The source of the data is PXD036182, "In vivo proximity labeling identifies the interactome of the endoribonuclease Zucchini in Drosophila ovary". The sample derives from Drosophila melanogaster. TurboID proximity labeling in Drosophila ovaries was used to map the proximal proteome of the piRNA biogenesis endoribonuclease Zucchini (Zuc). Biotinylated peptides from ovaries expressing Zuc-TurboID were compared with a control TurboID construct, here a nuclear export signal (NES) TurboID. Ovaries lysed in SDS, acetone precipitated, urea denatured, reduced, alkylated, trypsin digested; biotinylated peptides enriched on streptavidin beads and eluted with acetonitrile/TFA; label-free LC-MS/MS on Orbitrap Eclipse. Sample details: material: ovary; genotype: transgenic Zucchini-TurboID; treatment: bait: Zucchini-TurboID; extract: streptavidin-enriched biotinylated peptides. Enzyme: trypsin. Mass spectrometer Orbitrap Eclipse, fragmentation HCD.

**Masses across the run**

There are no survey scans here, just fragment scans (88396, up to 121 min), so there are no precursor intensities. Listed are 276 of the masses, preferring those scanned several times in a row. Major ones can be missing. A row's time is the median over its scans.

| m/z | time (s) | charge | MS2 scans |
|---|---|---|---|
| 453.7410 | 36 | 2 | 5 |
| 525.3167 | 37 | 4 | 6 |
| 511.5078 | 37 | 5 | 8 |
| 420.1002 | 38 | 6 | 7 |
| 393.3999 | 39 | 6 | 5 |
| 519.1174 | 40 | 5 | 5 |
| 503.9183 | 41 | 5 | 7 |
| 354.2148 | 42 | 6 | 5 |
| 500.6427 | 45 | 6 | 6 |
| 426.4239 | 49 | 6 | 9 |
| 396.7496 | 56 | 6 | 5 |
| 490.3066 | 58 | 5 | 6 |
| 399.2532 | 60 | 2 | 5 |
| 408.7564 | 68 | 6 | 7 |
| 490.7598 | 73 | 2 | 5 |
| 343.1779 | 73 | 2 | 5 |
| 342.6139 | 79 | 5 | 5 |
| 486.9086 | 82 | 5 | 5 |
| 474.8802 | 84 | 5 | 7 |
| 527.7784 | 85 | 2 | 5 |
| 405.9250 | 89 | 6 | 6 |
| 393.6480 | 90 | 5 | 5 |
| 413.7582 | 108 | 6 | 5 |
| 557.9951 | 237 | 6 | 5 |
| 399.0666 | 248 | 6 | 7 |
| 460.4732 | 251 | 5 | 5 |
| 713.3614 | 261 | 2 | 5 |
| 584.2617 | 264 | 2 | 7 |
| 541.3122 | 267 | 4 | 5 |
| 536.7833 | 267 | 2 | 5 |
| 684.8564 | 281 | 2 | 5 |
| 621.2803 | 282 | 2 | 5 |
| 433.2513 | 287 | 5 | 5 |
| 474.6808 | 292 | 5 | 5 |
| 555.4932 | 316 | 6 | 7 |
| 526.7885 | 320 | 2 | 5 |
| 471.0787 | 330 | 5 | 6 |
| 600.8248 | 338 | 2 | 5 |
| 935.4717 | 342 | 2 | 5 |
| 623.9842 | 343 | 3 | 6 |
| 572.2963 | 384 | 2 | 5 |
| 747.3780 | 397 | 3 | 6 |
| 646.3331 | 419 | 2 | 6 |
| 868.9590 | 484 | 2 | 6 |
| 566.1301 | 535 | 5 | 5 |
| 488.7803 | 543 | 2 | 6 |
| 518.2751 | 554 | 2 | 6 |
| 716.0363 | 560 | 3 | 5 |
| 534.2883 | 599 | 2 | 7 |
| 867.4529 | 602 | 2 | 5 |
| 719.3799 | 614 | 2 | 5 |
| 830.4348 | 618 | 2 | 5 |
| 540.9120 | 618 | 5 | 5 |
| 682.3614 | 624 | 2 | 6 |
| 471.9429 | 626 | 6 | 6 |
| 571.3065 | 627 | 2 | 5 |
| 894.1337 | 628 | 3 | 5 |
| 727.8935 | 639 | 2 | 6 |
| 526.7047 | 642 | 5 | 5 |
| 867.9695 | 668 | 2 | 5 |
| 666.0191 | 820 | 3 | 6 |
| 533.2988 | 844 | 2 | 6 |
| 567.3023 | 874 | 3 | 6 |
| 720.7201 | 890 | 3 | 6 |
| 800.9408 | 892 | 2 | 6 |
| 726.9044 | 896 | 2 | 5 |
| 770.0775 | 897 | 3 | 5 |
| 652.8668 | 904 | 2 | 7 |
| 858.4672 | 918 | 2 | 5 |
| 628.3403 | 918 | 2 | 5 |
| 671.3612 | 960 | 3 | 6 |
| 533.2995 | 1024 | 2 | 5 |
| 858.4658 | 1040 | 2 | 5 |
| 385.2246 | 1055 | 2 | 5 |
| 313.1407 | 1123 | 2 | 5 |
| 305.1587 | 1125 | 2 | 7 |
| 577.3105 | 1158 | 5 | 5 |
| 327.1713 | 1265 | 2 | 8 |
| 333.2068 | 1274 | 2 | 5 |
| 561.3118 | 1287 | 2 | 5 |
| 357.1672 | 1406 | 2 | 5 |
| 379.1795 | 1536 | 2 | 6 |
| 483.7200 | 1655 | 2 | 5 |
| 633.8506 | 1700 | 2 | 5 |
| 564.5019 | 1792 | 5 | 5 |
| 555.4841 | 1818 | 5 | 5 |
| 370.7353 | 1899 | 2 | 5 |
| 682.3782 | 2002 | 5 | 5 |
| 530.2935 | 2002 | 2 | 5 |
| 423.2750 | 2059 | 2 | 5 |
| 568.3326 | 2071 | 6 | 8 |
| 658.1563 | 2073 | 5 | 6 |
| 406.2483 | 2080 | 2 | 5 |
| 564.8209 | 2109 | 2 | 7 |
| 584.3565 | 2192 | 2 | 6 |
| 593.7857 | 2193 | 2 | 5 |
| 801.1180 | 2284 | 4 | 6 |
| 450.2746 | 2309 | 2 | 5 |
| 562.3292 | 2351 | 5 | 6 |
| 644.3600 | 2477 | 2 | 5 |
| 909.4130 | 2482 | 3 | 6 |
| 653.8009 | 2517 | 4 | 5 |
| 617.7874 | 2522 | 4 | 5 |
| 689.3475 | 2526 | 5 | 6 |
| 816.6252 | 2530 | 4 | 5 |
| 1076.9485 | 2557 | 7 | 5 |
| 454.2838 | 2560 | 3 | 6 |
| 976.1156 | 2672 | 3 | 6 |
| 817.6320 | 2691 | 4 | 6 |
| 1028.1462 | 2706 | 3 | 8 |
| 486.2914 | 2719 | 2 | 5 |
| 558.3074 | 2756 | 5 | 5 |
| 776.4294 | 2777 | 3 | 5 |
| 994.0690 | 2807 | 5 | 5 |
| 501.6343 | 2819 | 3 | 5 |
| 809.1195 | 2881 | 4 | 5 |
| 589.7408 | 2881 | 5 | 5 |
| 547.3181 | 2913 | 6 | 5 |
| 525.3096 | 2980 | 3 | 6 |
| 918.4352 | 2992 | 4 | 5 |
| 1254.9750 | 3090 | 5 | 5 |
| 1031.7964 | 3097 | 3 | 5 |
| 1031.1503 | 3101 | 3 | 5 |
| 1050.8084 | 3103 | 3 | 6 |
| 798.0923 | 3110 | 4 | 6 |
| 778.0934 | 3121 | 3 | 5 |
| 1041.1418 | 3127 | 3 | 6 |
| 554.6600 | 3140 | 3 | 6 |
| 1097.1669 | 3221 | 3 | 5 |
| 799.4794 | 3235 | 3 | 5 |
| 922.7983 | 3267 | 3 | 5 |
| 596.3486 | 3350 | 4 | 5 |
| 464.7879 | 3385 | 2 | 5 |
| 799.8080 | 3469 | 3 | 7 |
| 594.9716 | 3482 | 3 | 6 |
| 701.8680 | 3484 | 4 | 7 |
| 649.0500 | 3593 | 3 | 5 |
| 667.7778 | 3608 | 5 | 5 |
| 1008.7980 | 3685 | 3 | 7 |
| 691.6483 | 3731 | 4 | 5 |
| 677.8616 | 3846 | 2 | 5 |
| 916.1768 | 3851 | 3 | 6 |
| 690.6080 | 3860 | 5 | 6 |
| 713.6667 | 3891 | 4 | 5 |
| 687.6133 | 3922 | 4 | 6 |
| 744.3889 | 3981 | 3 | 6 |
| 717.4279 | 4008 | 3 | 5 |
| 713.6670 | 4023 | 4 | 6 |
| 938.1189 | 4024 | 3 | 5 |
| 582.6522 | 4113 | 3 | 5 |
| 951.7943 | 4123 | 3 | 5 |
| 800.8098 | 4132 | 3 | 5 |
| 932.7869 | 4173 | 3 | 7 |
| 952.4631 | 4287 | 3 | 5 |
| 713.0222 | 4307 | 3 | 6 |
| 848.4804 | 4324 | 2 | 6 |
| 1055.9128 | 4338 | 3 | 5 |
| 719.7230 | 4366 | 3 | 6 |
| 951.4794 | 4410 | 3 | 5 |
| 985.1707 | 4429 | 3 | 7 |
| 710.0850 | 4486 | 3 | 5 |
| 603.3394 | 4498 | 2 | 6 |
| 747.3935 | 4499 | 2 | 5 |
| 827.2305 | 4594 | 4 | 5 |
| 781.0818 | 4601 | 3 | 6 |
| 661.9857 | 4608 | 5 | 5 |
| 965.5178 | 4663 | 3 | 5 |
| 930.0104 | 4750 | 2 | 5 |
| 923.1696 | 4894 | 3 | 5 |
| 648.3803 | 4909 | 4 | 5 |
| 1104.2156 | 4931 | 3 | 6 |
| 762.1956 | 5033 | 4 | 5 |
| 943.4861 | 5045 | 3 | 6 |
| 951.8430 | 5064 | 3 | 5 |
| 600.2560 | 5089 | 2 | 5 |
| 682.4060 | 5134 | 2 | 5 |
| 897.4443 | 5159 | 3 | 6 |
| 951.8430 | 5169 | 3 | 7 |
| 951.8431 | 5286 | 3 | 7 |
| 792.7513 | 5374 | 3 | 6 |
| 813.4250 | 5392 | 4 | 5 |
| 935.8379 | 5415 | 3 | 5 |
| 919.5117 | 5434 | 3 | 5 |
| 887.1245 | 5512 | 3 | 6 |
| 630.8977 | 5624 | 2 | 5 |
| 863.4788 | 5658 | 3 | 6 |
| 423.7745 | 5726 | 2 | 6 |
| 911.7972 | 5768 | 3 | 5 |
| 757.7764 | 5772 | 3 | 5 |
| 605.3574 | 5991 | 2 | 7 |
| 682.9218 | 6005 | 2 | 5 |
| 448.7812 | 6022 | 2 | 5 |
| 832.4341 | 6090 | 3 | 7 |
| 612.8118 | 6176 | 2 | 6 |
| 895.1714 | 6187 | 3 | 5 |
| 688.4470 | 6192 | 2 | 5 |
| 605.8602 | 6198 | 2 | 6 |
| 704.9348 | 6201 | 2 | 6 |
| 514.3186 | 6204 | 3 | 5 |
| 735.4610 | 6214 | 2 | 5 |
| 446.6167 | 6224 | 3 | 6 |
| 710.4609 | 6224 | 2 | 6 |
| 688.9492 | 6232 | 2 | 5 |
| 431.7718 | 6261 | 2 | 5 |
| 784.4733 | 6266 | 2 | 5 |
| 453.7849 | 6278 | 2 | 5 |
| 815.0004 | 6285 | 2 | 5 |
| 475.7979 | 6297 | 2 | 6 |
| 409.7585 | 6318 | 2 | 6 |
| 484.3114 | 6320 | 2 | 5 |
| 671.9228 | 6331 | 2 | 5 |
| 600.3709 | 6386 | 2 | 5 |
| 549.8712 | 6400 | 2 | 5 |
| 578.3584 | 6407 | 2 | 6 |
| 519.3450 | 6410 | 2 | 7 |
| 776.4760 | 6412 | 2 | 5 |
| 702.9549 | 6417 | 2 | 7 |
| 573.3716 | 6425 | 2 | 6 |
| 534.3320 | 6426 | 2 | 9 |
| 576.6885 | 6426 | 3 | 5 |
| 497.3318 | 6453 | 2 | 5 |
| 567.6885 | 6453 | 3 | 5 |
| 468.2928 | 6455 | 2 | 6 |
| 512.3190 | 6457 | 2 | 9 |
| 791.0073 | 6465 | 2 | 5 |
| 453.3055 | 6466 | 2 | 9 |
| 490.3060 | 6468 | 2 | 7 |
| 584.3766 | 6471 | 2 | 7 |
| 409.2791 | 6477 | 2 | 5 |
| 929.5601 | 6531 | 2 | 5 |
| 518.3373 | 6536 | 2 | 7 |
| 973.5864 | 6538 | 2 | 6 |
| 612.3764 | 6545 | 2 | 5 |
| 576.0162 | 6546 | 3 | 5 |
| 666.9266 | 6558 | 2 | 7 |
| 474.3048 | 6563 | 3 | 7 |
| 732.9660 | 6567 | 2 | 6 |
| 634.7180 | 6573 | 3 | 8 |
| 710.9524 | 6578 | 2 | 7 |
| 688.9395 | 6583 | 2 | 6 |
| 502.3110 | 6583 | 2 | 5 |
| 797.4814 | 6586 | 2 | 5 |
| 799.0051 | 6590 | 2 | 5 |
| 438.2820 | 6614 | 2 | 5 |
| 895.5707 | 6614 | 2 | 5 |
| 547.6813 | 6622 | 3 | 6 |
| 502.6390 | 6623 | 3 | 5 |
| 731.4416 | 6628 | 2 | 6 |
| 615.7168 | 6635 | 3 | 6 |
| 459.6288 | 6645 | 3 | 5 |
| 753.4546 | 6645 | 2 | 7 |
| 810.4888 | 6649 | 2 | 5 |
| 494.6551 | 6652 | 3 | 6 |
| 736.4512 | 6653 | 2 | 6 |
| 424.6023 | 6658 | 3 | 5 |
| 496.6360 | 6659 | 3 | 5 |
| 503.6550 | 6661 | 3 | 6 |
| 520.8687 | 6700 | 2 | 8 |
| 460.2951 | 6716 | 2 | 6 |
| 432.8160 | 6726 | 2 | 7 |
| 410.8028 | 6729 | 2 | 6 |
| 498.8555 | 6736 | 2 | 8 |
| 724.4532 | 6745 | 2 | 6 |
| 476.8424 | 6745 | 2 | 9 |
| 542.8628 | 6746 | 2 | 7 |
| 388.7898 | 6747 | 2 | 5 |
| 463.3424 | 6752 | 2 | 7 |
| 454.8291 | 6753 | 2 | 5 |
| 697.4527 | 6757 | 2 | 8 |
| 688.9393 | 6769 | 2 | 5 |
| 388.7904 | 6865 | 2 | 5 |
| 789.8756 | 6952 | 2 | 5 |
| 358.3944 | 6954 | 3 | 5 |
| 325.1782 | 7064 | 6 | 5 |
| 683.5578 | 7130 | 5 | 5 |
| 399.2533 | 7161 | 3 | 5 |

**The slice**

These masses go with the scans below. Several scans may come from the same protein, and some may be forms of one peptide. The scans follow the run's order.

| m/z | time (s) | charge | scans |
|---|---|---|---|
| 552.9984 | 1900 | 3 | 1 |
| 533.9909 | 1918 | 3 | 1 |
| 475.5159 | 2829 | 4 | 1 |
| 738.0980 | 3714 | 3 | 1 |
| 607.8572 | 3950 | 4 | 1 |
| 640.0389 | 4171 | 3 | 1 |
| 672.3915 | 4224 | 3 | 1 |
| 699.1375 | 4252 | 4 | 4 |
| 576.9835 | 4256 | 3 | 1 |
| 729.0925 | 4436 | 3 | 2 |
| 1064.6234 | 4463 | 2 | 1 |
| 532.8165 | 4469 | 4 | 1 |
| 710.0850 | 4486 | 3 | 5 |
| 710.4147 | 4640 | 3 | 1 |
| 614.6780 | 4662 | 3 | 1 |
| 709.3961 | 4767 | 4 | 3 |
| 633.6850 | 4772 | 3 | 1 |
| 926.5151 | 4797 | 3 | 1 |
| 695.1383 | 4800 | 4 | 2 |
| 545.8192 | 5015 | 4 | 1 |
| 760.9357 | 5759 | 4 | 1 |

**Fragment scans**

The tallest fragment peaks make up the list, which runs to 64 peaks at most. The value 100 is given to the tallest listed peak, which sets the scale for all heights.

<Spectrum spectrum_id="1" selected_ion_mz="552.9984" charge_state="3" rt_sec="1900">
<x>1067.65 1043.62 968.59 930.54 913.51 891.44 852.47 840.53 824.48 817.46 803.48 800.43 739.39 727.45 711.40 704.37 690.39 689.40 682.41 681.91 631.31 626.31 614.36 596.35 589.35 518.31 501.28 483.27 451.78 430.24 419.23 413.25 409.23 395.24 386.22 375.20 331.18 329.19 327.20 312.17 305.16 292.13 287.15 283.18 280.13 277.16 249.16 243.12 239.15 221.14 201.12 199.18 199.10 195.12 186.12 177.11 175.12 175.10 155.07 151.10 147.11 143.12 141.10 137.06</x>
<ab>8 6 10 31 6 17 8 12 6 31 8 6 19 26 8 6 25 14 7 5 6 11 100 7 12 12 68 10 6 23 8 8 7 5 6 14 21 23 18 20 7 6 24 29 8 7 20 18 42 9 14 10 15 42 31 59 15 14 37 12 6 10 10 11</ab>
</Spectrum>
Peaks accounted for:
y1	175.12
a2	249.16
b2	277.16
internal-YQ	292.13
y3-NH3	312.17
y3	329.19
b6^2	409.23
internal-QK[Carbamidomethyl]V	413.25
y4	430.24
y5-H2O	483.27
y5	501.28
y6-H2O	596.35
y6	614.36
y12-H2O^2	681.91
y12-H2O^2 13C	682.41
b5	689.40
y7	727.45
b6-NH3	800.43
b6	817.46
y8	840.53
b7-NH3	913.51
b7	930.54
y9	968.59
b8	1043.62
y10	1067.65
First choice: IYQK[Carbamidomethyl]VQLIIATPGR
Match confidence: 0.55
Other candidates: [Carbamidomethyl]-IYQKVQLIIATPGR 0.15
Same sequence; the site is what is uncertain.

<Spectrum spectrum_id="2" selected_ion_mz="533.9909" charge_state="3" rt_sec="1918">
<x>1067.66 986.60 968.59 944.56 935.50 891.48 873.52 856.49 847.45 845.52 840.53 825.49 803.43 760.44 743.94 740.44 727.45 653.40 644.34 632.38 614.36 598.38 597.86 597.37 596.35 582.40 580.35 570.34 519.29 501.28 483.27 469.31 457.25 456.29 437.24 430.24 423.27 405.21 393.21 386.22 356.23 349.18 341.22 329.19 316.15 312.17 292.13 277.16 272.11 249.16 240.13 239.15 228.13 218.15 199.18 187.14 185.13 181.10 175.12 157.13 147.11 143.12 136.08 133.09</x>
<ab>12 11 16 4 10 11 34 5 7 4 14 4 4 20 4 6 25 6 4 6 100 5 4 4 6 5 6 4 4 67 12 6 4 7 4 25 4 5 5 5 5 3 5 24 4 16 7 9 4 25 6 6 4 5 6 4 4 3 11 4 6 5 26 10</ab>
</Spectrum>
Peaks accounted for:
immonium Y	136.08
internal-IA-CO	157.13
y1	175.12
internal-IA	185.13
internal-VQ	228.13
a2	249.16
b2	277.16
internal-YQ	292.13
y3-NH3	312.17
y3	329.19
internal-VQL	341.22
internal-QKV	356.23
b3	405.21
y4	430.24
internal-KVQL	469.31
y5-H2O	483.27
y5	501.28
internal-YQKV	519.29
y6-H2O	596.35
y11^2	598.38
y6	614.36
b5	632.38
y12-H2O^2	653.40
y7	727.45
y13^2	743.94
b6	760.44
y8	840.53
a7	845.52
b7-NH3	856.49
b7	873.52
y9	968.59
b8	986.60
y10	1067.66
First choice: IYQKVQLIIATPGR
Match confidence: 0.99

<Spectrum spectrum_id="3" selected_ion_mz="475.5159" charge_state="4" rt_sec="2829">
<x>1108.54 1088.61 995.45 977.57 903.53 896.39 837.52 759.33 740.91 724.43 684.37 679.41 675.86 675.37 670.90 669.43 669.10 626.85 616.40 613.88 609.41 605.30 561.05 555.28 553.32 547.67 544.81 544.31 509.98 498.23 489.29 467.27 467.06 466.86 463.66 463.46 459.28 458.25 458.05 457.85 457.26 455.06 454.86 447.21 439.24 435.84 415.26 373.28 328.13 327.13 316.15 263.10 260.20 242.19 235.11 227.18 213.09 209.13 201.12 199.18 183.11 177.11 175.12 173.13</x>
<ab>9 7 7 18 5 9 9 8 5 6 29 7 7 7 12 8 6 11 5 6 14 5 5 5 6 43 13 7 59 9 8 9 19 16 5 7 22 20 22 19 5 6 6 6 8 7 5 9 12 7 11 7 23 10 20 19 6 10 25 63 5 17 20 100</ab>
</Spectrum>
Peaks accounted for: none made
First choice: not identified

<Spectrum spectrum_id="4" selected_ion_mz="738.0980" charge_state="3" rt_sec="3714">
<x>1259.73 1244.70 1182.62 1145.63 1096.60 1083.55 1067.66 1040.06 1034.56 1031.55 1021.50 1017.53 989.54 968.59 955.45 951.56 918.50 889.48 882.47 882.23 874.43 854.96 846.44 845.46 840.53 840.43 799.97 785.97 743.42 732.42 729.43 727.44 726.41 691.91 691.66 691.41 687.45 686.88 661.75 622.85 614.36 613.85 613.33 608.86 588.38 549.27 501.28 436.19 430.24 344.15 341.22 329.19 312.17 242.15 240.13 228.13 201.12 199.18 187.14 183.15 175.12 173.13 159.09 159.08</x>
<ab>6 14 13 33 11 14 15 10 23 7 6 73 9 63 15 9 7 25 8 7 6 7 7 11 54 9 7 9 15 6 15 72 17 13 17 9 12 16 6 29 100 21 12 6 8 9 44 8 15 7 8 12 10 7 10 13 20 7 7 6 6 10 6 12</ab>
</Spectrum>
Relative to scan 2, this peptide measures about 612.32 Da heavier. Recurring here: scan 2's y3, y4, y5, y6, y7, y8, y9 and y10. Shifted by that mass: scan 2's b2 to 889.48 (b7 here), b3 to 1017.53 (b8 here), b5 to 1244.70 (b10 here).
Peaks accounted for:
y1	175.12
internal-VQ	228.13
internal-QL	242.15
y3-NH3	312.17
y3	329.19
internal-VQL	341.22
b3	344.15
y4	430.24
y5	501.28
b5	613.33
b10-H2O^2	613.85
y6	614.36
b10^2	622.85
b11^2	686.88
b6	726.41
y7	727.44
precursor-NH3^3	732.42
b12^2	743.42
b13^2	799.97
y8	840.53
b7	889.48
y9-NH3	951.56
y9	968.59
a8	989.54
b8	1017.53
y10	1067.66
b9	1145.63
b10	1244.70
First choice: DDILRIYQKVQLIIATPGR
Match confidence: 0.99

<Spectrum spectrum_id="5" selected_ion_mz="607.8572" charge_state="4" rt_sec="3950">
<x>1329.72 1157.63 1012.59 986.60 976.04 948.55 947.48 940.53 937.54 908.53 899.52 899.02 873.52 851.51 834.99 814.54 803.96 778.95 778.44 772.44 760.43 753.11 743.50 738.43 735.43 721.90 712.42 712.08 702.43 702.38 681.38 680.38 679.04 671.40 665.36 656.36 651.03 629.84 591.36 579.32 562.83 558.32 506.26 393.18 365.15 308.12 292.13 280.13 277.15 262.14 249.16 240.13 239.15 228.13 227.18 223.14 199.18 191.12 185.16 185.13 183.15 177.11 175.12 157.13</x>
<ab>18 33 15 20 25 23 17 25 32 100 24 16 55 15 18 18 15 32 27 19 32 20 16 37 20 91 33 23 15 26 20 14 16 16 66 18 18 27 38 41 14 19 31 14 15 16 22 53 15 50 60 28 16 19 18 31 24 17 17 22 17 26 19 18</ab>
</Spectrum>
Relative to scan 2, this peptide measures about 828.45 Da heavier. Recurring here: scan 2's b2, b6, b7 and b8. Moved by the same mass, divided by the ion's charge: that scan's y3 to 1157.63 (y10 here), y5 to 1329.72 (y12 here), y11^2 to 1012.59 (y18^2 here).
Peaks accounted for:
internal-IA-CO	157.13
internal-IA	185.13
internal-LI-CO	199.18
internal-LI	227.18
internal-VQ	228.13
a2	249.16
y2	262.14
b2	277.15
internal-YQ	292.13
y3	393.18
y4	506.26
y10^2	579.32
y11^2	629.84
y12-H2O^2	656.36
y12^2	665.36
y13^2	721.90
b6	760.43
y20^3	772.44
y14^2	778.44
y14^2 13C	778.95
y15^2	834.99
b7	873.52
y16^2	899.02
y16^2 13C	899.52
y17^2	948.55
b8	986.60
y18^2	1012.59
y10	1157.63
y12	1329.72
First choice: IYQKVQLIIATPGRILDLMDK
Match confidence: 0.99

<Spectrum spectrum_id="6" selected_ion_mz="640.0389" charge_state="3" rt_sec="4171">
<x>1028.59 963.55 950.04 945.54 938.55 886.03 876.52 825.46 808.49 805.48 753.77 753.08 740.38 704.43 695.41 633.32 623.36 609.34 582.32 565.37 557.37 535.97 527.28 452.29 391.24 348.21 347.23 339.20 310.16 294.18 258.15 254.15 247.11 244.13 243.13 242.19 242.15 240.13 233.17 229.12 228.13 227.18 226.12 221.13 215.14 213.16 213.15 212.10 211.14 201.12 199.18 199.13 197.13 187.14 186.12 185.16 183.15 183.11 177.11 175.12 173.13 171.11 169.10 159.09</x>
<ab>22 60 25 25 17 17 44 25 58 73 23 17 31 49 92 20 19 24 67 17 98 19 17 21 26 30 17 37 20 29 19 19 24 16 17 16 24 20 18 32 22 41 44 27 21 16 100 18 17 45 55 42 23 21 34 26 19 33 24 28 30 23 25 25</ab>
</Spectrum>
Peaks accounted for:
b2-H2O	226.12
b2	244.13
b6-H2O^2	339.20
y3	347.23
b6^2	348.21
internal-PQIL	452.29
y5	557.37
internal-PQILL	565.37
b5	582.32
b6	695.41
y6	704.43
y7	805.48
b7	808.49
y8	876.52
y9-H2O	945.54
y9	963.55
First choice: KDPQILLFSATFPLTVK
Match confidence: 0.99

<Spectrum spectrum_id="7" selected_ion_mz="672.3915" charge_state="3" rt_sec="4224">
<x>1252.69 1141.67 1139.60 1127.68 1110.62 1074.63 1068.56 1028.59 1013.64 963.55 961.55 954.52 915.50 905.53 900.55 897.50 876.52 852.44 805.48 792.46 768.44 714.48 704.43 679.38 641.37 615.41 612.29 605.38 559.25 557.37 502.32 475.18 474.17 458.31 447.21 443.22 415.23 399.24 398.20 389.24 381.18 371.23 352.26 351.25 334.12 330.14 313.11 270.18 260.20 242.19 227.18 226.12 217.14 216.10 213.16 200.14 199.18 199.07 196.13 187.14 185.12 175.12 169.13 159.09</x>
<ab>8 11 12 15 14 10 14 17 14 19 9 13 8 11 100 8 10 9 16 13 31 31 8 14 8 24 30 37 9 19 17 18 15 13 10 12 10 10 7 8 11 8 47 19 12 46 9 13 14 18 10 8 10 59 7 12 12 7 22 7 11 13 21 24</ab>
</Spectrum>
Against scan 6, this peptide measures about 97.06 Da heavier. The peaks in common include scan 6's y5, y6, y7, y8 and y9. Shifted by that mass: that scan's b5 to 679.38 (b6 here), b6 to 792.46 (b7 here).
Peaks accounted for:
y5-H2O^2	270.18
y5	557.37
b6	679.38
y6	704.43
b7	792.46
y7	805.48
y8	876.52
y9	963.55
y10	1110.62
First choice: PKDPQILLFSATFPLTVK
Match confidence: 0.90

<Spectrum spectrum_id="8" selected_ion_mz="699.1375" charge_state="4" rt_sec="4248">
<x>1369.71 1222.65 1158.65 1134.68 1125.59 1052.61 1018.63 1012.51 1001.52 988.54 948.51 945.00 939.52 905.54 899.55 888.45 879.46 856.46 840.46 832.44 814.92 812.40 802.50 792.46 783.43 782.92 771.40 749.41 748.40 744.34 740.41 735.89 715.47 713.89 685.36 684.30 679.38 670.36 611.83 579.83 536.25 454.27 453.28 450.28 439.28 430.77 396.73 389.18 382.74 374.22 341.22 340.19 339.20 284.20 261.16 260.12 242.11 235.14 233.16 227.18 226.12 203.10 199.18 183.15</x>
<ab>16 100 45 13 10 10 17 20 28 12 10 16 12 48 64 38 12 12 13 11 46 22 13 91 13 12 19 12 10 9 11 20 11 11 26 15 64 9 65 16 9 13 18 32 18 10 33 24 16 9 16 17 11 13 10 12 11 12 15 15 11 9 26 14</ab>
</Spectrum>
Peaks accounted for:
a2	183.15
internal-IL-CO	199.18
internal-PQ	226.12
internal-IL	227.18
internal-LF-CO	233.16
internal-SAT-H2O	242.11
internal-SAT	260.12
internal-LF	261.16
internal-PQI	339.20
b6^2	340.19
b7^2	396.73
b8^2	453.28
b4	454.27
y10-CH4SO^2	579.83
y10^2	611.83
b6	679.38
y5	684.30
y11^2	685.36
y12^2	735.89
y19^3	748.40
y13^2	771.40
y14-CH4SO^2	782.92
y14-CH4SO^2 13C	783.43
b7	792.46
y6	812.40
y14^2	814.92
y15^2	888.45
b8	905.54
y16^2	945.00
y8-CH4SO	948.51
y8	1012.51
b9	1018.63
y9	1125.59
y10-CH4SO	1158.65
y10	1222.65
y11	1369.71
First choice: LPKDPQILLFSATFPLTVKNFM[Oxidation]EK
Match confidence: 0.99

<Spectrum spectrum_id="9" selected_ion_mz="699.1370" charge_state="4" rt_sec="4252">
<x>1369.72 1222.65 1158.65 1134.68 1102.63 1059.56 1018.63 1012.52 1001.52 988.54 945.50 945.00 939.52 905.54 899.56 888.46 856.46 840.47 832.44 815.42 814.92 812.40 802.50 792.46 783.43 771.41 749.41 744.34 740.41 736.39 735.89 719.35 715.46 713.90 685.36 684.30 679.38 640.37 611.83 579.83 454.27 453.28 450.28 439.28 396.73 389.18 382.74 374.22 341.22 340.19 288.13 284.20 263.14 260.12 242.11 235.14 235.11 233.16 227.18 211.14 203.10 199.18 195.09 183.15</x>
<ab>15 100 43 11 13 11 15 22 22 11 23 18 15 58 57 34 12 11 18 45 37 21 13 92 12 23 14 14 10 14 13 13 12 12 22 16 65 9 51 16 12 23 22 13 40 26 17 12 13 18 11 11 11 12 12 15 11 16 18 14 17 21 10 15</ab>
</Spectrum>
Same precursor as scan 8 and at about the same time. The peaks in common include scan 8's y10^2, y11, y11^2, y12^2, y13^2, y14^2, y15^2 and y16^2.
Peaks accounted for:
a2	183.15
internal-IL-CO	199.18
b2	211.14
internal-IL	227.18
internal-FS	235.11
internal-SAT-H2O	242.11
internal-SAT	260.12
b6^2	340.19
b7^2	396.73
b8^2	453.28
b4	454.27
y10-CH4SO^2	579.83
y10^2	611.83
b6	679.38
y5	684.30
y11^2	685.36
y12^2	735.89
y12^2 13C	736.39
y13^2	771.41
b7	792.46
y6	812.40
y14^2	814.92
y14^2 13C	815.42
y15-CH4SO^2	856.46
y15^2	888.46
b8	905.54
y16^2	945.00
y16^2 13C	945.50
y8	1012.52
b9	1018.63
y10-CH4SO	1158.65
y10	1222.65
y11	1369.72
First choice: LPKDPQILLFSATFPLTVKNFM[Oxidation]EK
Match confidence: 0.99

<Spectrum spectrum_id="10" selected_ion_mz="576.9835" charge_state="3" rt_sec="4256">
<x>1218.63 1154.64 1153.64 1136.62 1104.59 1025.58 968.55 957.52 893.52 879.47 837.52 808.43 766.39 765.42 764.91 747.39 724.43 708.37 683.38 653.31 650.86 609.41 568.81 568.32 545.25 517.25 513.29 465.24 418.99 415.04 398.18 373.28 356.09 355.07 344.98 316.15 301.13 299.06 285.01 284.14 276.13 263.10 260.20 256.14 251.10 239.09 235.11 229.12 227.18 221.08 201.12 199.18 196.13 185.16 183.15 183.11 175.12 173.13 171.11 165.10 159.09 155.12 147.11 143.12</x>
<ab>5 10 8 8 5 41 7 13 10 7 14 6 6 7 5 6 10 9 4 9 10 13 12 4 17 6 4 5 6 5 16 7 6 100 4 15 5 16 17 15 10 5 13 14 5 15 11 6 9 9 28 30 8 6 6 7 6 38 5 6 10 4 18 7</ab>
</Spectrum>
Peaks accounted for:
y1	147.11
a2	173.13
b2-H2O	183.11
b2	201.12
y2	260.20
internal-SLD	316.15
y3	373.28
internal-LDHV	465.24
y9^2	513.29
y10-H2O^2	568.32
y10-NH3^2	568.81
y5	609.41
y11^2	650.86
y12^2	708.37
y6	724.43
y13^2	764.91
y13^2 13C	765.42
y14^2	808.43
y7	837.52
y8	968.55
y9	1025.58
y10-NH3	1136.62
y10	1153.64
y10 13C	1154.64
First choice: LSLDFQGMLDHVILK
Match confidence: 0.99

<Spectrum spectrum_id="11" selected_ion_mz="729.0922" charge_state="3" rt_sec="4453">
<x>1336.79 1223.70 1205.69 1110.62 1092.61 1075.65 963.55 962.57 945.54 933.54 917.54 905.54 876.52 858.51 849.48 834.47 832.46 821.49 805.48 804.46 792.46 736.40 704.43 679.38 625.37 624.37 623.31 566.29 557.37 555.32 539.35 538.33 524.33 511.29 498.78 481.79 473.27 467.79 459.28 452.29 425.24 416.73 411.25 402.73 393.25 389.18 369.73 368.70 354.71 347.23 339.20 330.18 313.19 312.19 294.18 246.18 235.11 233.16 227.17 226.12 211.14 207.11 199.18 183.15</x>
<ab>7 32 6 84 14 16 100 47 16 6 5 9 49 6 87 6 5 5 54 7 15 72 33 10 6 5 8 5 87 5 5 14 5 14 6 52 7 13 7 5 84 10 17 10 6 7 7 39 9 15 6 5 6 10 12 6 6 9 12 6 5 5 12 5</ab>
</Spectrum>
Peaks accounted for:
a2	183.15
internal-IL-CO	199.18
internal-FS-CO	207.11
b2	211.14
internal-PQ	226.12
internal-IL	227.17
internal-FS	235.11
y2	246.18
internal-PLT-H2O	294.18
internal-PLT	312.19
internal-PQI	339.20
y3	347.23
b6^2	368.70
b7-NH3^2	416.73
b7^2	425.24
internal-PQIL	452.29
b8-NH3^2	473.27
b8^2	481.79
b4	511.29
b9^2	538.33
y5-H2O	539.35
y5	557.37
internal-PK[Carbamidomethyl]DPQ	623.31
y6	704.43
b6	736.40
y7	805.48
a7	821.49
b7-NH3	832.46
b7	849.48
y8-H2O	858.51
y8	876.52
b8-NH3	945.54
b8	962.57
y9	963.55
b9	1075.65
y10-H2O	1092.61
y10	1110.62
b10-NH3	1205.69
y11	1223.70
y12	1336.79
First choice: LPK[Carbamidomethyl]DPQILLFSATFPLTVK
Match confidence: 0.45
Other candidates: [Carbamidomethyl]-LPKDPQILLFSATFPLTVK 0.20; LPKD[Carbamidomethyl]PQILLFSATFPLTVK 0.05
Same sequence; the site is what is uncertain.

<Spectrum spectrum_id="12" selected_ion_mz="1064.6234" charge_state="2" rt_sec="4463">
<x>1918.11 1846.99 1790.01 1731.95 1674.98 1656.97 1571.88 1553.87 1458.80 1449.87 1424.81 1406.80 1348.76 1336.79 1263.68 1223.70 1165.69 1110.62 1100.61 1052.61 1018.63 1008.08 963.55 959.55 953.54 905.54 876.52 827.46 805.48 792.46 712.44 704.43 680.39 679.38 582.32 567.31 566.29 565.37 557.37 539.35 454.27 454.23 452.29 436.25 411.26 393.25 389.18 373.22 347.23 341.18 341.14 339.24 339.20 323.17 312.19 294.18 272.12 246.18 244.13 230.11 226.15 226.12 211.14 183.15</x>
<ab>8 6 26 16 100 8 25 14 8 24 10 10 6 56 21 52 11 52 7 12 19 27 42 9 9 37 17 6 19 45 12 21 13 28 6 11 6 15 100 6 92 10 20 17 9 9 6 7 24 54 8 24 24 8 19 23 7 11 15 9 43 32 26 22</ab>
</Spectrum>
Relative to scan 7, the neutral mass is about 113.08 Da heavier. Recurring here: scan 7's y5, y6, y7, y8, y9 and y10. Shifted by that mass: scan 7's b6 to 792.46 (b7 here), b7 to 905.54 (b8 here).
Peaks accounted for:
a2	183.15
b2	211.14
internal-PQ	226.12
internal-PK	226.15
internal-KD	244.13
y2	246.18
internal-PLT-H2O	294.18
internal-PLT	312.19
internal-PQI	339.20
b3	339.24
internal-DPQ	341.14
internal-PKD	341.18
y3	347.23
internal-PLTV	411.26
b4-H2O	436.25
internal-PQIL	452.29
internal-DPQI	454.23
b4	454.27
y5-H2O	539.35
y5	557.37
internal-PQILL	565.37
internal-PKDPQ	566.29
b6	679.38
y6	704.43
internal-PQILLF	712.44
b7	792.46
y7	805.48
y8	876.52
b8	905.54
y17^2	959.55
y9	963.55
y18^2	1008.08
b9	1018.63
y10	1110.62
b10	1165.69
y11	1223.70
y12	1336.79
b13-H2O	1406.80
b13	1424.81
y13	1449.87
b14-H2O	1553.87
b14	1571.88
y15-H2O	1656.97
y15	1674.98
y16	1790.01
y17	1918.11
First choice: LPKDPQILLFSATFPLTVK
Match confidence: 0.99

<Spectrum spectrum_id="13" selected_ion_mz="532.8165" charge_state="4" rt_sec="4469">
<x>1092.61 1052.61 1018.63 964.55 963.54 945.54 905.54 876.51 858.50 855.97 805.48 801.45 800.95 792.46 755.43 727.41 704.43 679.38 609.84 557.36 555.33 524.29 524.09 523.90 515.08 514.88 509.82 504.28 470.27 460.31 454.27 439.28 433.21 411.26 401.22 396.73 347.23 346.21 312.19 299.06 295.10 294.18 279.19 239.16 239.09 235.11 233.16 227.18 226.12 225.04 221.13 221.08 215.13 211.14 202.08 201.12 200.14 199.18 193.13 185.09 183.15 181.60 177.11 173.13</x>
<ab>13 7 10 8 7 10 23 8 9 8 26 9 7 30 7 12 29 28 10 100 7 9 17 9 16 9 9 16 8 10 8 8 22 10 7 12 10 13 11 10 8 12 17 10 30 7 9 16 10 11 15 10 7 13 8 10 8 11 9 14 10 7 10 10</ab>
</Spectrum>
The same neutral mass as scan 12, at another charge and at about the same time. The peaks in common include scan 12's b8, b9, y3, y5, y6, y7, y8 and y9.
Peaks accounted for:
internal-TV-CO	173.13
a2	183.15
b2-H2O	193.13
internal-IL-CO	199.18
internal-TV	201.12
b2	211.14
internal-PQ	226.12
internal-IL	227.18
internal-FS	235.11
y5^2	279.19
internal-PLT-H2O	294.18
internal-PLT	312.19
y3	347.23
b7^2	396.73
internal-PLTV	411.26
b4	454.27
y4	460.31
b9^2	509.82
y5	557.36
b6	679.38
y6	704.43
b7	792.46
y7	805.48
y8-H2O	858.50
y8	876.51
b8	905.54
y9-H2O	945.54
y9	963.54
y9 13C	964.55
b9	1018.63
y10-H2O	1092.61
First choice: LPKDPQILLFSATFPLTVK
Match confidence: 0.99

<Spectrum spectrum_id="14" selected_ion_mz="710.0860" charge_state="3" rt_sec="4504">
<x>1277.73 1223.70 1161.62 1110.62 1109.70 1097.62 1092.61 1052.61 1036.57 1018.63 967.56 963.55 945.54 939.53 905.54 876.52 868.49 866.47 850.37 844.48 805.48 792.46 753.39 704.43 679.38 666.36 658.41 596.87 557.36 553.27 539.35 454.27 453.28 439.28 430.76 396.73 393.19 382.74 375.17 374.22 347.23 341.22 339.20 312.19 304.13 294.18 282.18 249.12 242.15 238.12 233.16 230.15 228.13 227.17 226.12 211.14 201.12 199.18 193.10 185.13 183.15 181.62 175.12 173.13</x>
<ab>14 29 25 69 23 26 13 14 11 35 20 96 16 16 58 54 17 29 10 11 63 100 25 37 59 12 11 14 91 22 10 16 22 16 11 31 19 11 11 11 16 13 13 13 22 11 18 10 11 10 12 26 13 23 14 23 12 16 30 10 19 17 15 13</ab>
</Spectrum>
The same neutral mass as scan 13, in a different charge state. Shared peaks include that scan's b8, b9, y3, y5, y6, y7, y8 and y9.
Peaks accounted for:
internal-TV-CO	173.13
a2	183.15
internal-IL-CO	199.18
internal-TV	201.12
b2	211.14
internal-PQ	226.12
internal-IL	227.17
internal-QI	242.15
internal-TF	249.12
internal-PLT-H2O	294.18
internal-PLT	312.19
internal-PQI	339.20
y3	347.23
b7^2	396.73
b8^2	453.28
b4	454.27
y5-H2O	539.35
y5	557.36
b6	679.38
y6	704.43
b7	792.46
y7	805.48
y8	876.52
b8	905.54
y9-H2O	945.54
y9	963.55
b9	1018.63
y10-H2O	1092.61
y10	1110.62
y11	1223.70
First choice: LPKDPQILLFSATFPLTVK
Match confidence: 0.99

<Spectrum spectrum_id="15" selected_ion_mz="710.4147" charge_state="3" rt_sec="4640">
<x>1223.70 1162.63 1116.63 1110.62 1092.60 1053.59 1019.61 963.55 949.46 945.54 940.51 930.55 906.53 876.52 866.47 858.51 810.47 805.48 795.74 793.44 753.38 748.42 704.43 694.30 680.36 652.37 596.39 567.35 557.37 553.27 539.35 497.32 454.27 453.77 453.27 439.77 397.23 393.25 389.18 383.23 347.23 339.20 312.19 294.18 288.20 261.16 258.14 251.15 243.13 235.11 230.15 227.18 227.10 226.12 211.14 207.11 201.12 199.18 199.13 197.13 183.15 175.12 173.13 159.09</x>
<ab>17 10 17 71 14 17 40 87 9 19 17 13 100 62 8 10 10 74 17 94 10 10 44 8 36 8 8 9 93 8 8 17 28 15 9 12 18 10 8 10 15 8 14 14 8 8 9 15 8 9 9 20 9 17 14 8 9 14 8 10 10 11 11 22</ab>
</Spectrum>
Compared with scan 13, this peptide measures about 0.99 Da heavier. Recurring here: scan 13's b2, b4, y3, y5, y6, y7, y8 and y9. Moved by the same mass, divided by the ion's charge: scan 13's b6 to 680.36, b7 to 793.44, b7^2 to 397.23, b8 to 906.53, b9 to 1019.61.
Peaks accounted for:
internal-TV-CO	173.13
a2	183.15
internal-IL-CO	199.18
internal-TV	201.12
internal-FS-CO	207.11
b2	211.14
internal-PQ[Deamidated]	227.10
internal-IL	227.18
internal-FS	235.11
internal-Q[Deamidated]I	243.13
internal-LF	261.16
internal-PLT-H2O	294.18
internal-PLT	312.19
y3	347.23
b7^2	397.23
internal-PQ[Deamidated]IL	453.27
b8^2	453.77
b4	454.27
y5-H2O	539.35
y5	557.37
a6	652.37
b6	680.36
y6	704.43
b7	793.44
y7	805.48
y8-H2O	858.51
y8	876.52
b8	906.53
y9-H2O	945.54
y9	963.55
b9	1019.61
y10-H2O	1092.60
y10	1110.62
y11	1223.70
First choice: LPKDPQ[Deamidated]ILLFSATFPLTVK
Match confidence: 0.95

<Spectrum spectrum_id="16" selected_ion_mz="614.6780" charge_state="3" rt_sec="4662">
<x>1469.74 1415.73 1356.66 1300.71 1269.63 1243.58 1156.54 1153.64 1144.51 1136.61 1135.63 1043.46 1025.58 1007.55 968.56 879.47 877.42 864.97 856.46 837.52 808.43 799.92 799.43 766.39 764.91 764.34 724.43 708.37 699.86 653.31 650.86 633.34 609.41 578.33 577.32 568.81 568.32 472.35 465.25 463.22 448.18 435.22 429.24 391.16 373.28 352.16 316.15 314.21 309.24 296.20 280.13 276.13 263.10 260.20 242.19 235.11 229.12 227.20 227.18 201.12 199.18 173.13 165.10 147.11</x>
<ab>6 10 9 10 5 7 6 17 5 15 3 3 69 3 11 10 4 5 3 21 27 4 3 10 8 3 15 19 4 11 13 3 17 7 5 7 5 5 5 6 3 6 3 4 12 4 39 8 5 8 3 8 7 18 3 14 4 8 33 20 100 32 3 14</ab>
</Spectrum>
Against scan 10, the neutral mass is about 113.08 Da heavier. The peaks in common include that scan's y7, y8, y9, y10, y11^2, y12^2, y13^2 and y14^2. Moved by the same mass: scan 10's b2 to 314.21 (b3 here).
Peaks accounted for:
y1	147.11
internal-LS-CO	173.13
a2	199.18
internal-LS	201.12
b2	227.18
internal-LD	229.12
internal-DF-CO	235.11
y2-H2O	242.19
y2	260.20
internal-DF	263.10
internal-FQ	276.13
b3-H2O	296.20
b3	314.21
internal-SLD	316.15
internal-DHV	352.16
y3	373.28
internal-DFQ	391.16
internal-LSLD	429.24
internal-DFQG	448.18
internal-SLDF	463.22
internal-LDHV	465.25
y4	472.35
y10-H2O^2	568.32
y10-NH3^2	568.81
y10^2	577.32
y5	609.41
y11^2	650.86
y12-NH3^2	699.86
y12^2	708.37
y6	724.43
y13^2	764.91
b7-H2O	799.43
y14-NH3^2	799.92
y14^2	808.43
y7	837.52
b8-H2O	856.46
y15^2	864.97
y8	968.56
y9	1025.58
y10-H2O	1135.63
y10-NH3	1136.61
y10	1153.64
y11	1300.71
y12	1415.73
b13	1469.74
First choice: LLSLDFQGMLDHVILK
Match confidence: 0.99

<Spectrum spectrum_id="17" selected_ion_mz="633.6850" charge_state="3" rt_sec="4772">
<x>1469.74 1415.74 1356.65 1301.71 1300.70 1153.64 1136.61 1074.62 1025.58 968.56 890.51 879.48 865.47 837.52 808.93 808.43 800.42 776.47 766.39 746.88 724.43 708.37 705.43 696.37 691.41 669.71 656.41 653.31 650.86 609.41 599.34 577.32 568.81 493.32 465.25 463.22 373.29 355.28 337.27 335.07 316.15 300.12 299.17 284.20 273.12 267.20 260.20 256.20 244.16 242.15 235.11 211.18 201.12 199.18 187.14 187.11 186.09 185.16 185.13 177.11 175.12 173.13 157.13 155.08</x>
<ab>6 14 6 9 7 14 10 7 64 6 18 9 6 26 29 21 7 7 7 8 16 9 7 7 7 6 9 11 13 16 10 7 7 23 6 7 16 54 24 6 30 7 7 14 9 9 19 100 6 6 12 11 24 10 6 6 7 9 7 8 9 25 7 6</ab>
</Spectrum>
Compared with scan 16, this peptide measures about 57.02 Da heavier. Shared peaks include scan 16's y9, y10, y10^2, y11, y11^2, y12, y12^2 and y14^2. Moved by the same mass: scan 16's b2 to 284.20.
Peaks accounted for:
internal-LS-CO	173.13
internal-QG	186.09
y3^2	187.14
internal-LS	201.12
a2	256.20
y2	260.20
b2	284.20
internal-SLD	316.15
internal-SLDF	463.22
internal-LDHV	465.25
y10-NH3^2	568.81
y10^2	577.32
b5	599.34
y5	609.41
y11^2	650.86
y12^2	708.37
y6	724.43
y14^2	808.43
y14^2 13C	808.93
y7	837.52
y8	968.56
y9	1025.58
y10-NH3	1136.61
y10	1153.64
y11	1300.70
y11 13C	1301.71
y12	1415.74
First choice: [Carbamidomethyl]-LLSLDFQGMLDHVILK
Match confidence: 0.55

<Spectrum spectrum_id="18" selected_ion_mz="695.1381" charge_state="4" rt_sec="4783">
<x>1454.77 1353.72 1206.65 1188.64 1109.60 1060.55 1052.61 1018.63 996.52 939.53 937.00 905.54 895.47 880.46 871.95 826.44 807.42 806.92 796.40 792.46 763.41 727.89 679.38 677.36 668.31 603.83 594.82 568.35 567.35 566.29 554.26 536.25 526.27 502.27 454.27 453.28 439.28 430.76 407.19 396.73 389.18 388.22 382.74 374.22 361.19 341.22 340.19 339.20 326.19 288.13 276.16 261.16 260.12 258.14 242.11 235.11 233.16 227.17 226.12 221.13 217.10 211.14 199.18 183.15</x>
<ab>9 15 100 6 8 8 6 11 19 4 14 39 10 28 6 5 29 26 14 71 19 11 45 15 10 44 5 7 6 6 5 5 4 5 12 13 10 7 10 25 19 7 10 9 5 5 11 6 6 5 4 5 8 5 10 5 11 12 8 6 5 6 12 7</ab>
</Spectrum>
Relative to scan 9, this peptide measures about 16.00 Da lighter. Recurring here: that scan's b4, b6, b6^2, b7, b7^2, b8, b8^2 and b9. Moved by the same mass, divided by the ion's charge: scan 9's y5 to 668.31, y6 to 796.40, y8 to 996.52, y10 to 1206.65, y10^2 to 603.83.
Peaks accounted for:
a2	183.15
internal-IL-CO	199.18
b2	211.14
internal-FS-H2O	217.10
internal-PQ	226.12
internal-IL	227.17
internal-LF-CO	233.16
internal-FS	235.11
internal-SAT-H2O	242.11
y2-H2O	258.14
internal-SAT	260.12
internal-LF	261.16
y2	276.16
internal-PQI	339.20
b6^2	340.19
b7-NH3^2	388.22
y3-H2O	389.18
b7^2	396.73
y3	407.19
b8^2	453.28
b4	454.27
y4-H2O	536.25
y4	554.26
internal-PKDPQ	566.29
y10-H2O^2	594.82
y10^2	603.83
y5	668.31
y11^2	677.36
b6	679.38
y12^2	727.89
y13^2	763.41
b7	792.46
y6	796.40
y14^2	806.92
y14^2 13C	807.42
y15-NH3^2	871.95
y15^2	880.46
y7	895.47
b8	905.54
y16^2	937.00
y8	996.52
b9	1018.63
y9	1109.60
y10-H2O	1188.64
y10	1206.65
y11	1353.72
y12	1454.77
First choice: LPKDPQILLFSATFPLTVKNFMEK
Match confidence: 0.99

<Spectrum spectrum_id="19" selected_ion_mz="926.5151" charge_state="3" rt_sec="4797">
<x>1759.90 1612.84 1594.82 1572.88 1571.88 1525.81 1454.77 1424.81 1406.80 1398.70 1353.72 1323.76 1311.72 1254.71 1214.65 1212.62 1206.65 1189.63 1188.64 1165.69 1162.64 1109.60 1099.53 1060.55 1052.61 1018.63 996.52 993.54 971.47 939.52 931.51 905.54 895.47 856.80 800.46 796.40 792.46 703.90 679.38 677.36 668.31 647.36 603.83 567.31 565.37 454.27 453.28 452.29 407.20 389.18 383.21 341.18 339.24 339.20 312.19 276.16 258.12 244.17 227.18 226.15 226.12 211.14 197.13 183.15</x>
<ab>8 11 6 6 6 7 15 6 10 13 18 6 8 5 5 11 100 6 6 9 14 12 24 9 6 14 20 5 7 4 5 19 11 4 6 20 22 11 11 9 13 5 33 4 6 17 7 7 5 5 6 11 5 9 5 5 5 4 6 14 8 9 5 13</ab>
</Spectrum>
The same neutral mass as scan 18, in a different charge state and at about the same time. The peaks in common include that scan's y7, y8, y9, y10, y10^2, y11, y11^2 and y12.
Peaks accounted for:
a2	183.15
b2	211.14
internal-PQ	226.12
internal-PK	226.15
internal-IL	227.18
y2	276.16
internal-PLT	312.19
internal-PQI	339.20
b3	339.24
internal-PKD	341.18
y3-H2O	389.18
y3	407.20
internal-PQIL	452.29
b8^2	453.28
b4	454.27
internal-PQILL	565.37
y10^2	603.83
y5	668.31
y11^2	677.36
b6	679.38
b13-H2O^2	703.90
b7	792.46
y6	796.40
y7	895.47
b8	905.54
y17^2	993.54
y8	996.52
b9	1018.63
y9	1109.60
y20^2	1162.64
b10	1165.69
y10-H2O	1188.64
y10-NH3	1189.63
y10	1206.65
b12	1323.76
y11	1353.72
b13-H2O	1406.80
b13	1424.81
y12	1454.77
y13	1525.81
b14	1571.88
b14 13C	1572.88
y14-H2O	1594.82
y14	1612.84
y15	1759.90
First choice: LPKDPQILLFSATFPLTVKNFMEK
Match confidence: 0.99
Likely also present: AWPVWLGAGFGMGIAYR, charge 2, m/z 926.47; its peaks: b2 258.12, y9 971.47, y11 1099.53, y12 1212.62, y13 1398.70

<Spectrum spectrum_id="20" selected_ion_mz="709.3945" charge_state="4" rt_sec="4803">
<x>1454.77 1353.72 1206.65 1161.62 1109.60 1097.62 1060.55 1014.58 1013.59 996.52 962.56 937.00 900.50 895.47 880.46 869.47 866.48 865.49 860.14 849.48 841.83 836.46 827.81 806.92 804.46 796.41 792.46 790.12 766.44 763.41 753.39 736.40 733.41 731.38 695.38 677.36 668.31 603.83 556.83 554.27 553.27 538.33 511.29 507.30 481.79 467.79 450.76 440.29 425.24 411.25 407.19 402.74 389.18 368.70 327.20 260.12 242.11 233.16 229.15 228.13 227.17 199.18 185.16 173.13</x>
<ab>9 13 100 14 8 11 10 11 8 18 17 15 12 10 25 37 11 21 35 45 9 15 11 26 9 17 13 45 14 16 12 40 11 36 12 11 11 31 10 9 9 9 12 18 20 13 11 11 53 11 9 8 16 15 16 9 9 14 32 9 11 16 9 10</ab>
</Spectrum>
Compared with scan 19, this peptide measures about 57.03 Da heavier. The peaks in common include that scan's y7, y8, y9, y10, y10^2, y11, y11^2 and y12. Shifted by that mass, divided by the ion's charge: that scan's b4 to 511.29, b6 to 736.40, b7 to 849.48, b8 to 962.56, b8^2 to 481.79.
Peaks accounted for:
internal-IL-CO	199.18
internal-IL	227.17
internal-SAT-H2O	242.11
internal-SAT	260.12
b6^2	368.70
y3-H2O	389.18
y3	407.19
b7^2	425.24
b8^2	481.79
b4	511.29
b9^2	538.33
y4	554.27
y10^2	603.83
y5	668.31
y11^2	677.36
b6	736.40
y13^2	763.41
y6	796.41
y14^2	806.92
b7	849.48
y15^2	880.46
y7	895.47
y16^2	937.00
b8	962.56
y8	996.52
y9	1109.60
y10	1206.65
y11	1353.72
y12	1454.77
First choice: [Carbamidomethyl]-LPKDPQILLFSATFPLTVKNFMEK
Match confidence: 0.60
Other candidates: LPK[Carbamidomethyl]DPQILLFSATFPLTVKNFMEK 0.10
Same sequence; the site is what is uncertain.

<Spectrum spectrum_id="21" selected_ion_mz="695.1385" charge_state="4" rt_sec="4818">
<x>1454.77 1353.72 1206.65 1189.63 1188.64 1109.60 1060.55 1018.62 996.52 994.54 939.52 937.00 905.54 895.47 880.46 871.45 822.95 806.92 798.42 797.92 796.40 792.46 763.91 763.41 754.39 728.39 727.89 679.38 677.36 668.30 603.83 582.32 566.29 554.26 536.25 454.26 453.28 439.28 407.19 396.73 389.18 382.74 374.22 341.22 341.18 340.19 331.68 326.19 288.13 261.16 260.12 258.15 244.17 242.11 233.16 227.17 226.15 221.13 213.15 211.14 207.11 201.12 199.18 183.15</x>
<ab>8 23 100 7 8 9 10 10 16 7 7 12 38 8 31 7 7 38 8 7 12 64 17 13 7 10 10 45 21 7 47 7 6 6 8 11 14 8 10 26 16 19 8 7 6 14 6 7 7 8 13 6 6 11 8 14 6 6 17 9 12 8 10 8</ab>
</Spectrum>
Same neutral mass as scan 19, in a different charge state and at about the same time. Recurring here: that scan's y7, y8, y9, y10, y10^2, y11, y11^2 and y12.
Peaks accounted for:
a2	183.15
internal-IL-CO	199.18
internal-TV	201.12
b2	211.14
internal-PK	226.15
internal-IL	227.17
internal-LF-CO	233.16
internal-SAT-H2O	242.11
y2-H2O	258.15
internal-SAT	260.12
internal-LF	261.16
b6-NH3^2	331.68
b6^2	340.19
internal-PKD	341.18
y3-H2O	389.18
b7^2	396.73
y3	407.19
b8^2	453.28
b4	454.26
y4-H2O	536.25
y4	554.26
internal-PKDPQ	566.29
y10^2	603.83
y5	668.30
y11^2	677.36
b6	679.38
y12^2	727.89
y12^2 13C	728.39
y13^2	763.41
y13^2 13C	763.91
b7	792.46
y6	796.40
y14-H2O^2	797.92
y14-NH3^2	798.42
y14^2	806.92
y15-H2O^2	871.45
y15^2	880.46
y7	895.47
b8	905.54
y16^2	937.00
y8	996.52
b9	1018.62
y9	1109.60
y10-H2O	1188.64
y10-NH3	1189.63
y10	1206.65
y11	1353.72
y12	1454.77
First choice: LPKDPQILLFSATFPLTVKNFMEK
Match confidence: 0.99

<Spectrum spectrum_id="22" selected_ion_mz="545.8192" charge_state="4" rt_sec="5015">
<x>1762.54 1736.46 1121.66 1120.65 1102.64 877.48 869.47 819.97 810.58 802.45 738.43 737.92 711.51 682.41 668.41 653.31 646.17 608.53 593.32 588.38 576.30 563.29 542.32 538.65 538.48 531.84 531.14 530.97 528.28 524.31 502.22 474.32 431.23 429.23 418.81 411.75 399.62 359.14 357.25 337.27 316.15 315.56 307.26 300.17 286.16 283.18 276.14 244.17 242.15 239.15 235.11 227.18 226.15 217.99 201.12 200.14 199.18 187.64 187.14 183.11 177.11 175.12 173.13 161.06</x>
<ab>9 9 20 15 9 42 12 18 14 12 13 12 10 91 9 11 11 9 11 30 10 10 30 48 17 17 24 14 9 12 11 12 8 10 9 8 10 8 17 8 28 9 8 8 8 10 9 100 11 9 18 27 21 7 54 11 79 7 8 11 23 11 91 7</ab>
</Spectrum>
Compared with scan 16, the neutral mass is about 338.24 Da heavier. The peaks in common include scan 16's b2. Moved by the same mass, divided by the ion's charge: scan 16's y3 to 711.51 (y6 here), y4 to 810.58 (y7 here), y11^2 to 819.97 (y14^2 here), y12^2 to 877.48 (y15^2 here).
Peaks accounted for:
internal-LS-CO	173.13
internal-LS-H2O	183.11
a2	199.18
internal-LS	201.12
y2-H2O	226.15
b2	227.18
y2	244.17
internal-FQ	276.14
internal-SLD	316.15
y3	357.25
internal-LSLD	429.23
y8^2	474.32
b5-H2O	524.31
y9^2	531.84
b5	542.32
y10^2	588.38
y12^2	682.41
y6	711.51
y13-NH3^2	737.92
y13-NH3^2 13C	738.43
y7	810.58
y14^2	819.97
y15^2	877.48
First choice: LLSLDFQGMLDHVILKLPK
Match confidence: 0.99

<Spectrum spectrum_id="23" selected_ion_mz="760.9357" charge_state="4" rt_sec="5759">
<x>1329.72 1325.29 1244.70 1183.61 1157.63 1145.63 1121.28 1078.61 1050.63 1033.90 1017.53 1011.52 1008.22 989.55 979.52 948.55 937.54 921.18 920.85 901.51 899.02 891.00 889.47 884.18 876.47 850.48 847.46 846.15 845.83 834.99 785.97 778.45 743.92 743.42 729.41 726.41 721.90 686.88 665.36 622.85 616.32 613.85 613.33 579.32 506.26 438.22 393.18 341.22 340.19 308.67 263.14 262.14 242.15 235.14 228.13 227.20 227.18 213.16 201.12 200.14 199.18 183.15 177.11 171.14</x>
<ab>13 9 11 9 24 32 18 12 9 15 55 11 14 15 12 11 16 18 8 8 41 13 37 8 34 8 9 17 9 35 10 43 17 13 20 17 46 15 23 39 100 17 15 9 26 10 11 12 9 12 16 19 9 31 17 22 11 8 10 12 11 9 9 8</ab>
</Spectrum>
Against scan 5, the neutral mass is about 612.31 Da heavier. Shared peaks include that scan's y10^2, y12, y12^2, y13^2, y14^2, y15^2, y16^2 and y17^2. Moved by the same mass: scan 5's b2 to 889.47 (b7 here).
Peaks accounted for:
internal-IL-CO	199.18
internal-VQ-CO	200.14
internal-IL	227.18
internal-VQ	228.13
internal-QL	242.15
y2	262.14
internal-VQL	341.22
y3	393.18
y4	506.26
y10^2	579.32
b5	613.33
b10-H2O^2	613.85
b10^2	622.85
y12^2	665.36
b11^2	686.88
y13^2	721.90
b6	726.41
b12^2	743.42
b12^2 13C	743.92
y14^2	778.45
y15^2	834.99
b22^3	845.83
b22^3 13C	846.15
y7	847.46
b7	889.47
y16^2	899.02
y17^2	948.55
b8	1017.53
b9	1145.63
y10	1157.63
b10	1244.70
y12	1329.72
First choice: DDILRIYQKVQLIIATPGRILDLMDK
Match confidence: 0.99

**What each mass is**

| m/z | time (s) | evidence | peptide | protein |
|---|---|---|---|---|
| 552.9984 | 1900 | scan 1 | IYQK[Carbamidomethyl]VQLIIATPGR (uncertain) | me31B, if the peptide is right |
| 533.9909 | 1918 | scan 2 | IYQKVQLIIATPGR | me31B |
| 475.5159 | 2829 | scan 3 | unknown | - |
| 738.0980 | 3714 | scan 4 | DDILRIYQKVQLIIATPGR | me31B |
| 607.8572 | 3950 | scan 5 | IYQKVQLIIATPGRILDLMDK | me31B |
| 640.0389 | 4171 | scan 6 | KDPQILLFSATFPLTVK | me31B |
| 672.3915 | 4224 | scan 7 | PKDPQILLFSATFPLTVK | me31B |
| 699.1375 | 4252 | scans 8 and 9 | LPKDPQILLFSATFPLTVKNFM[Oxidation]EK | me31B |
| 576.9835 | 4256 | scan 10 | LSLDFQGMLDHVILK | me31B |
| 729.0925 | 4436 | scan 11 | LPK[Carbamidomethyl]DPQILLFSATFPLTVK (only a guess) | me31B, if the peptide is right |
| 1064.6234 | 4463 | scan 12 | LPKDPQILLFSATFPLTVK | me31B |
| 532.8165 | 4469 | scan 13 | LPKDPQILLFSATFPLTVK | me31B |
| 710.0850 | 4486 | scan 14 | LPKDPQILLFSATFPLTVK | me31B |
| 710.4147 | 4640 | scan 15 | LPKDPQ[Deamidated]ILLFSATFPLTVK | me31B |
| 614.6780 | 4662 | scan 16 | LLSLDFQGMLDHVILK | me31B |
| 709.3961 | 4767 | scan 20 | [Carbamidomethyl]-LPKDPQILLFSATFPLTVKNFMEK (uncertain) | me31B, if the peptide is right |
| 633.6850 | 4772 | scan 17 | [Carbamidomethyl]-LLSLDFQGMLDHVILK (uncertain) | me31B, if the peptide is right |
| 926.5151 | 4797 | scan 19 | LPKDPQILLFSATFPLTVKNFMEK | me31B |
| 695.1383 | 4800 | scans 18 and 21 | LPKDPQILLFSATFPLTVKNFMEK | me31B |
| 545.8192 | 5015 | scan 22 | LLSLDFQGMLDHVILKLPK | me31B |
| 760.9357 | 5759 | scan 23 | DDILRIYQKVQLIIATPGRILDLMDK | me31B |

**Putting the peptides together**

- Scans 2, 4, 5, 6, 7, 8, 9, 10, 12, 13, 14, 15, 16, 18, 19, 21, 22 and 23: 11 peptides of ATP-dependent RNA helicase me31b (me31B, P23128). These scans cover residues 168-193 and 212-251 of its 459 residues. Scans 1, 11, 17 and 20 may belong here too.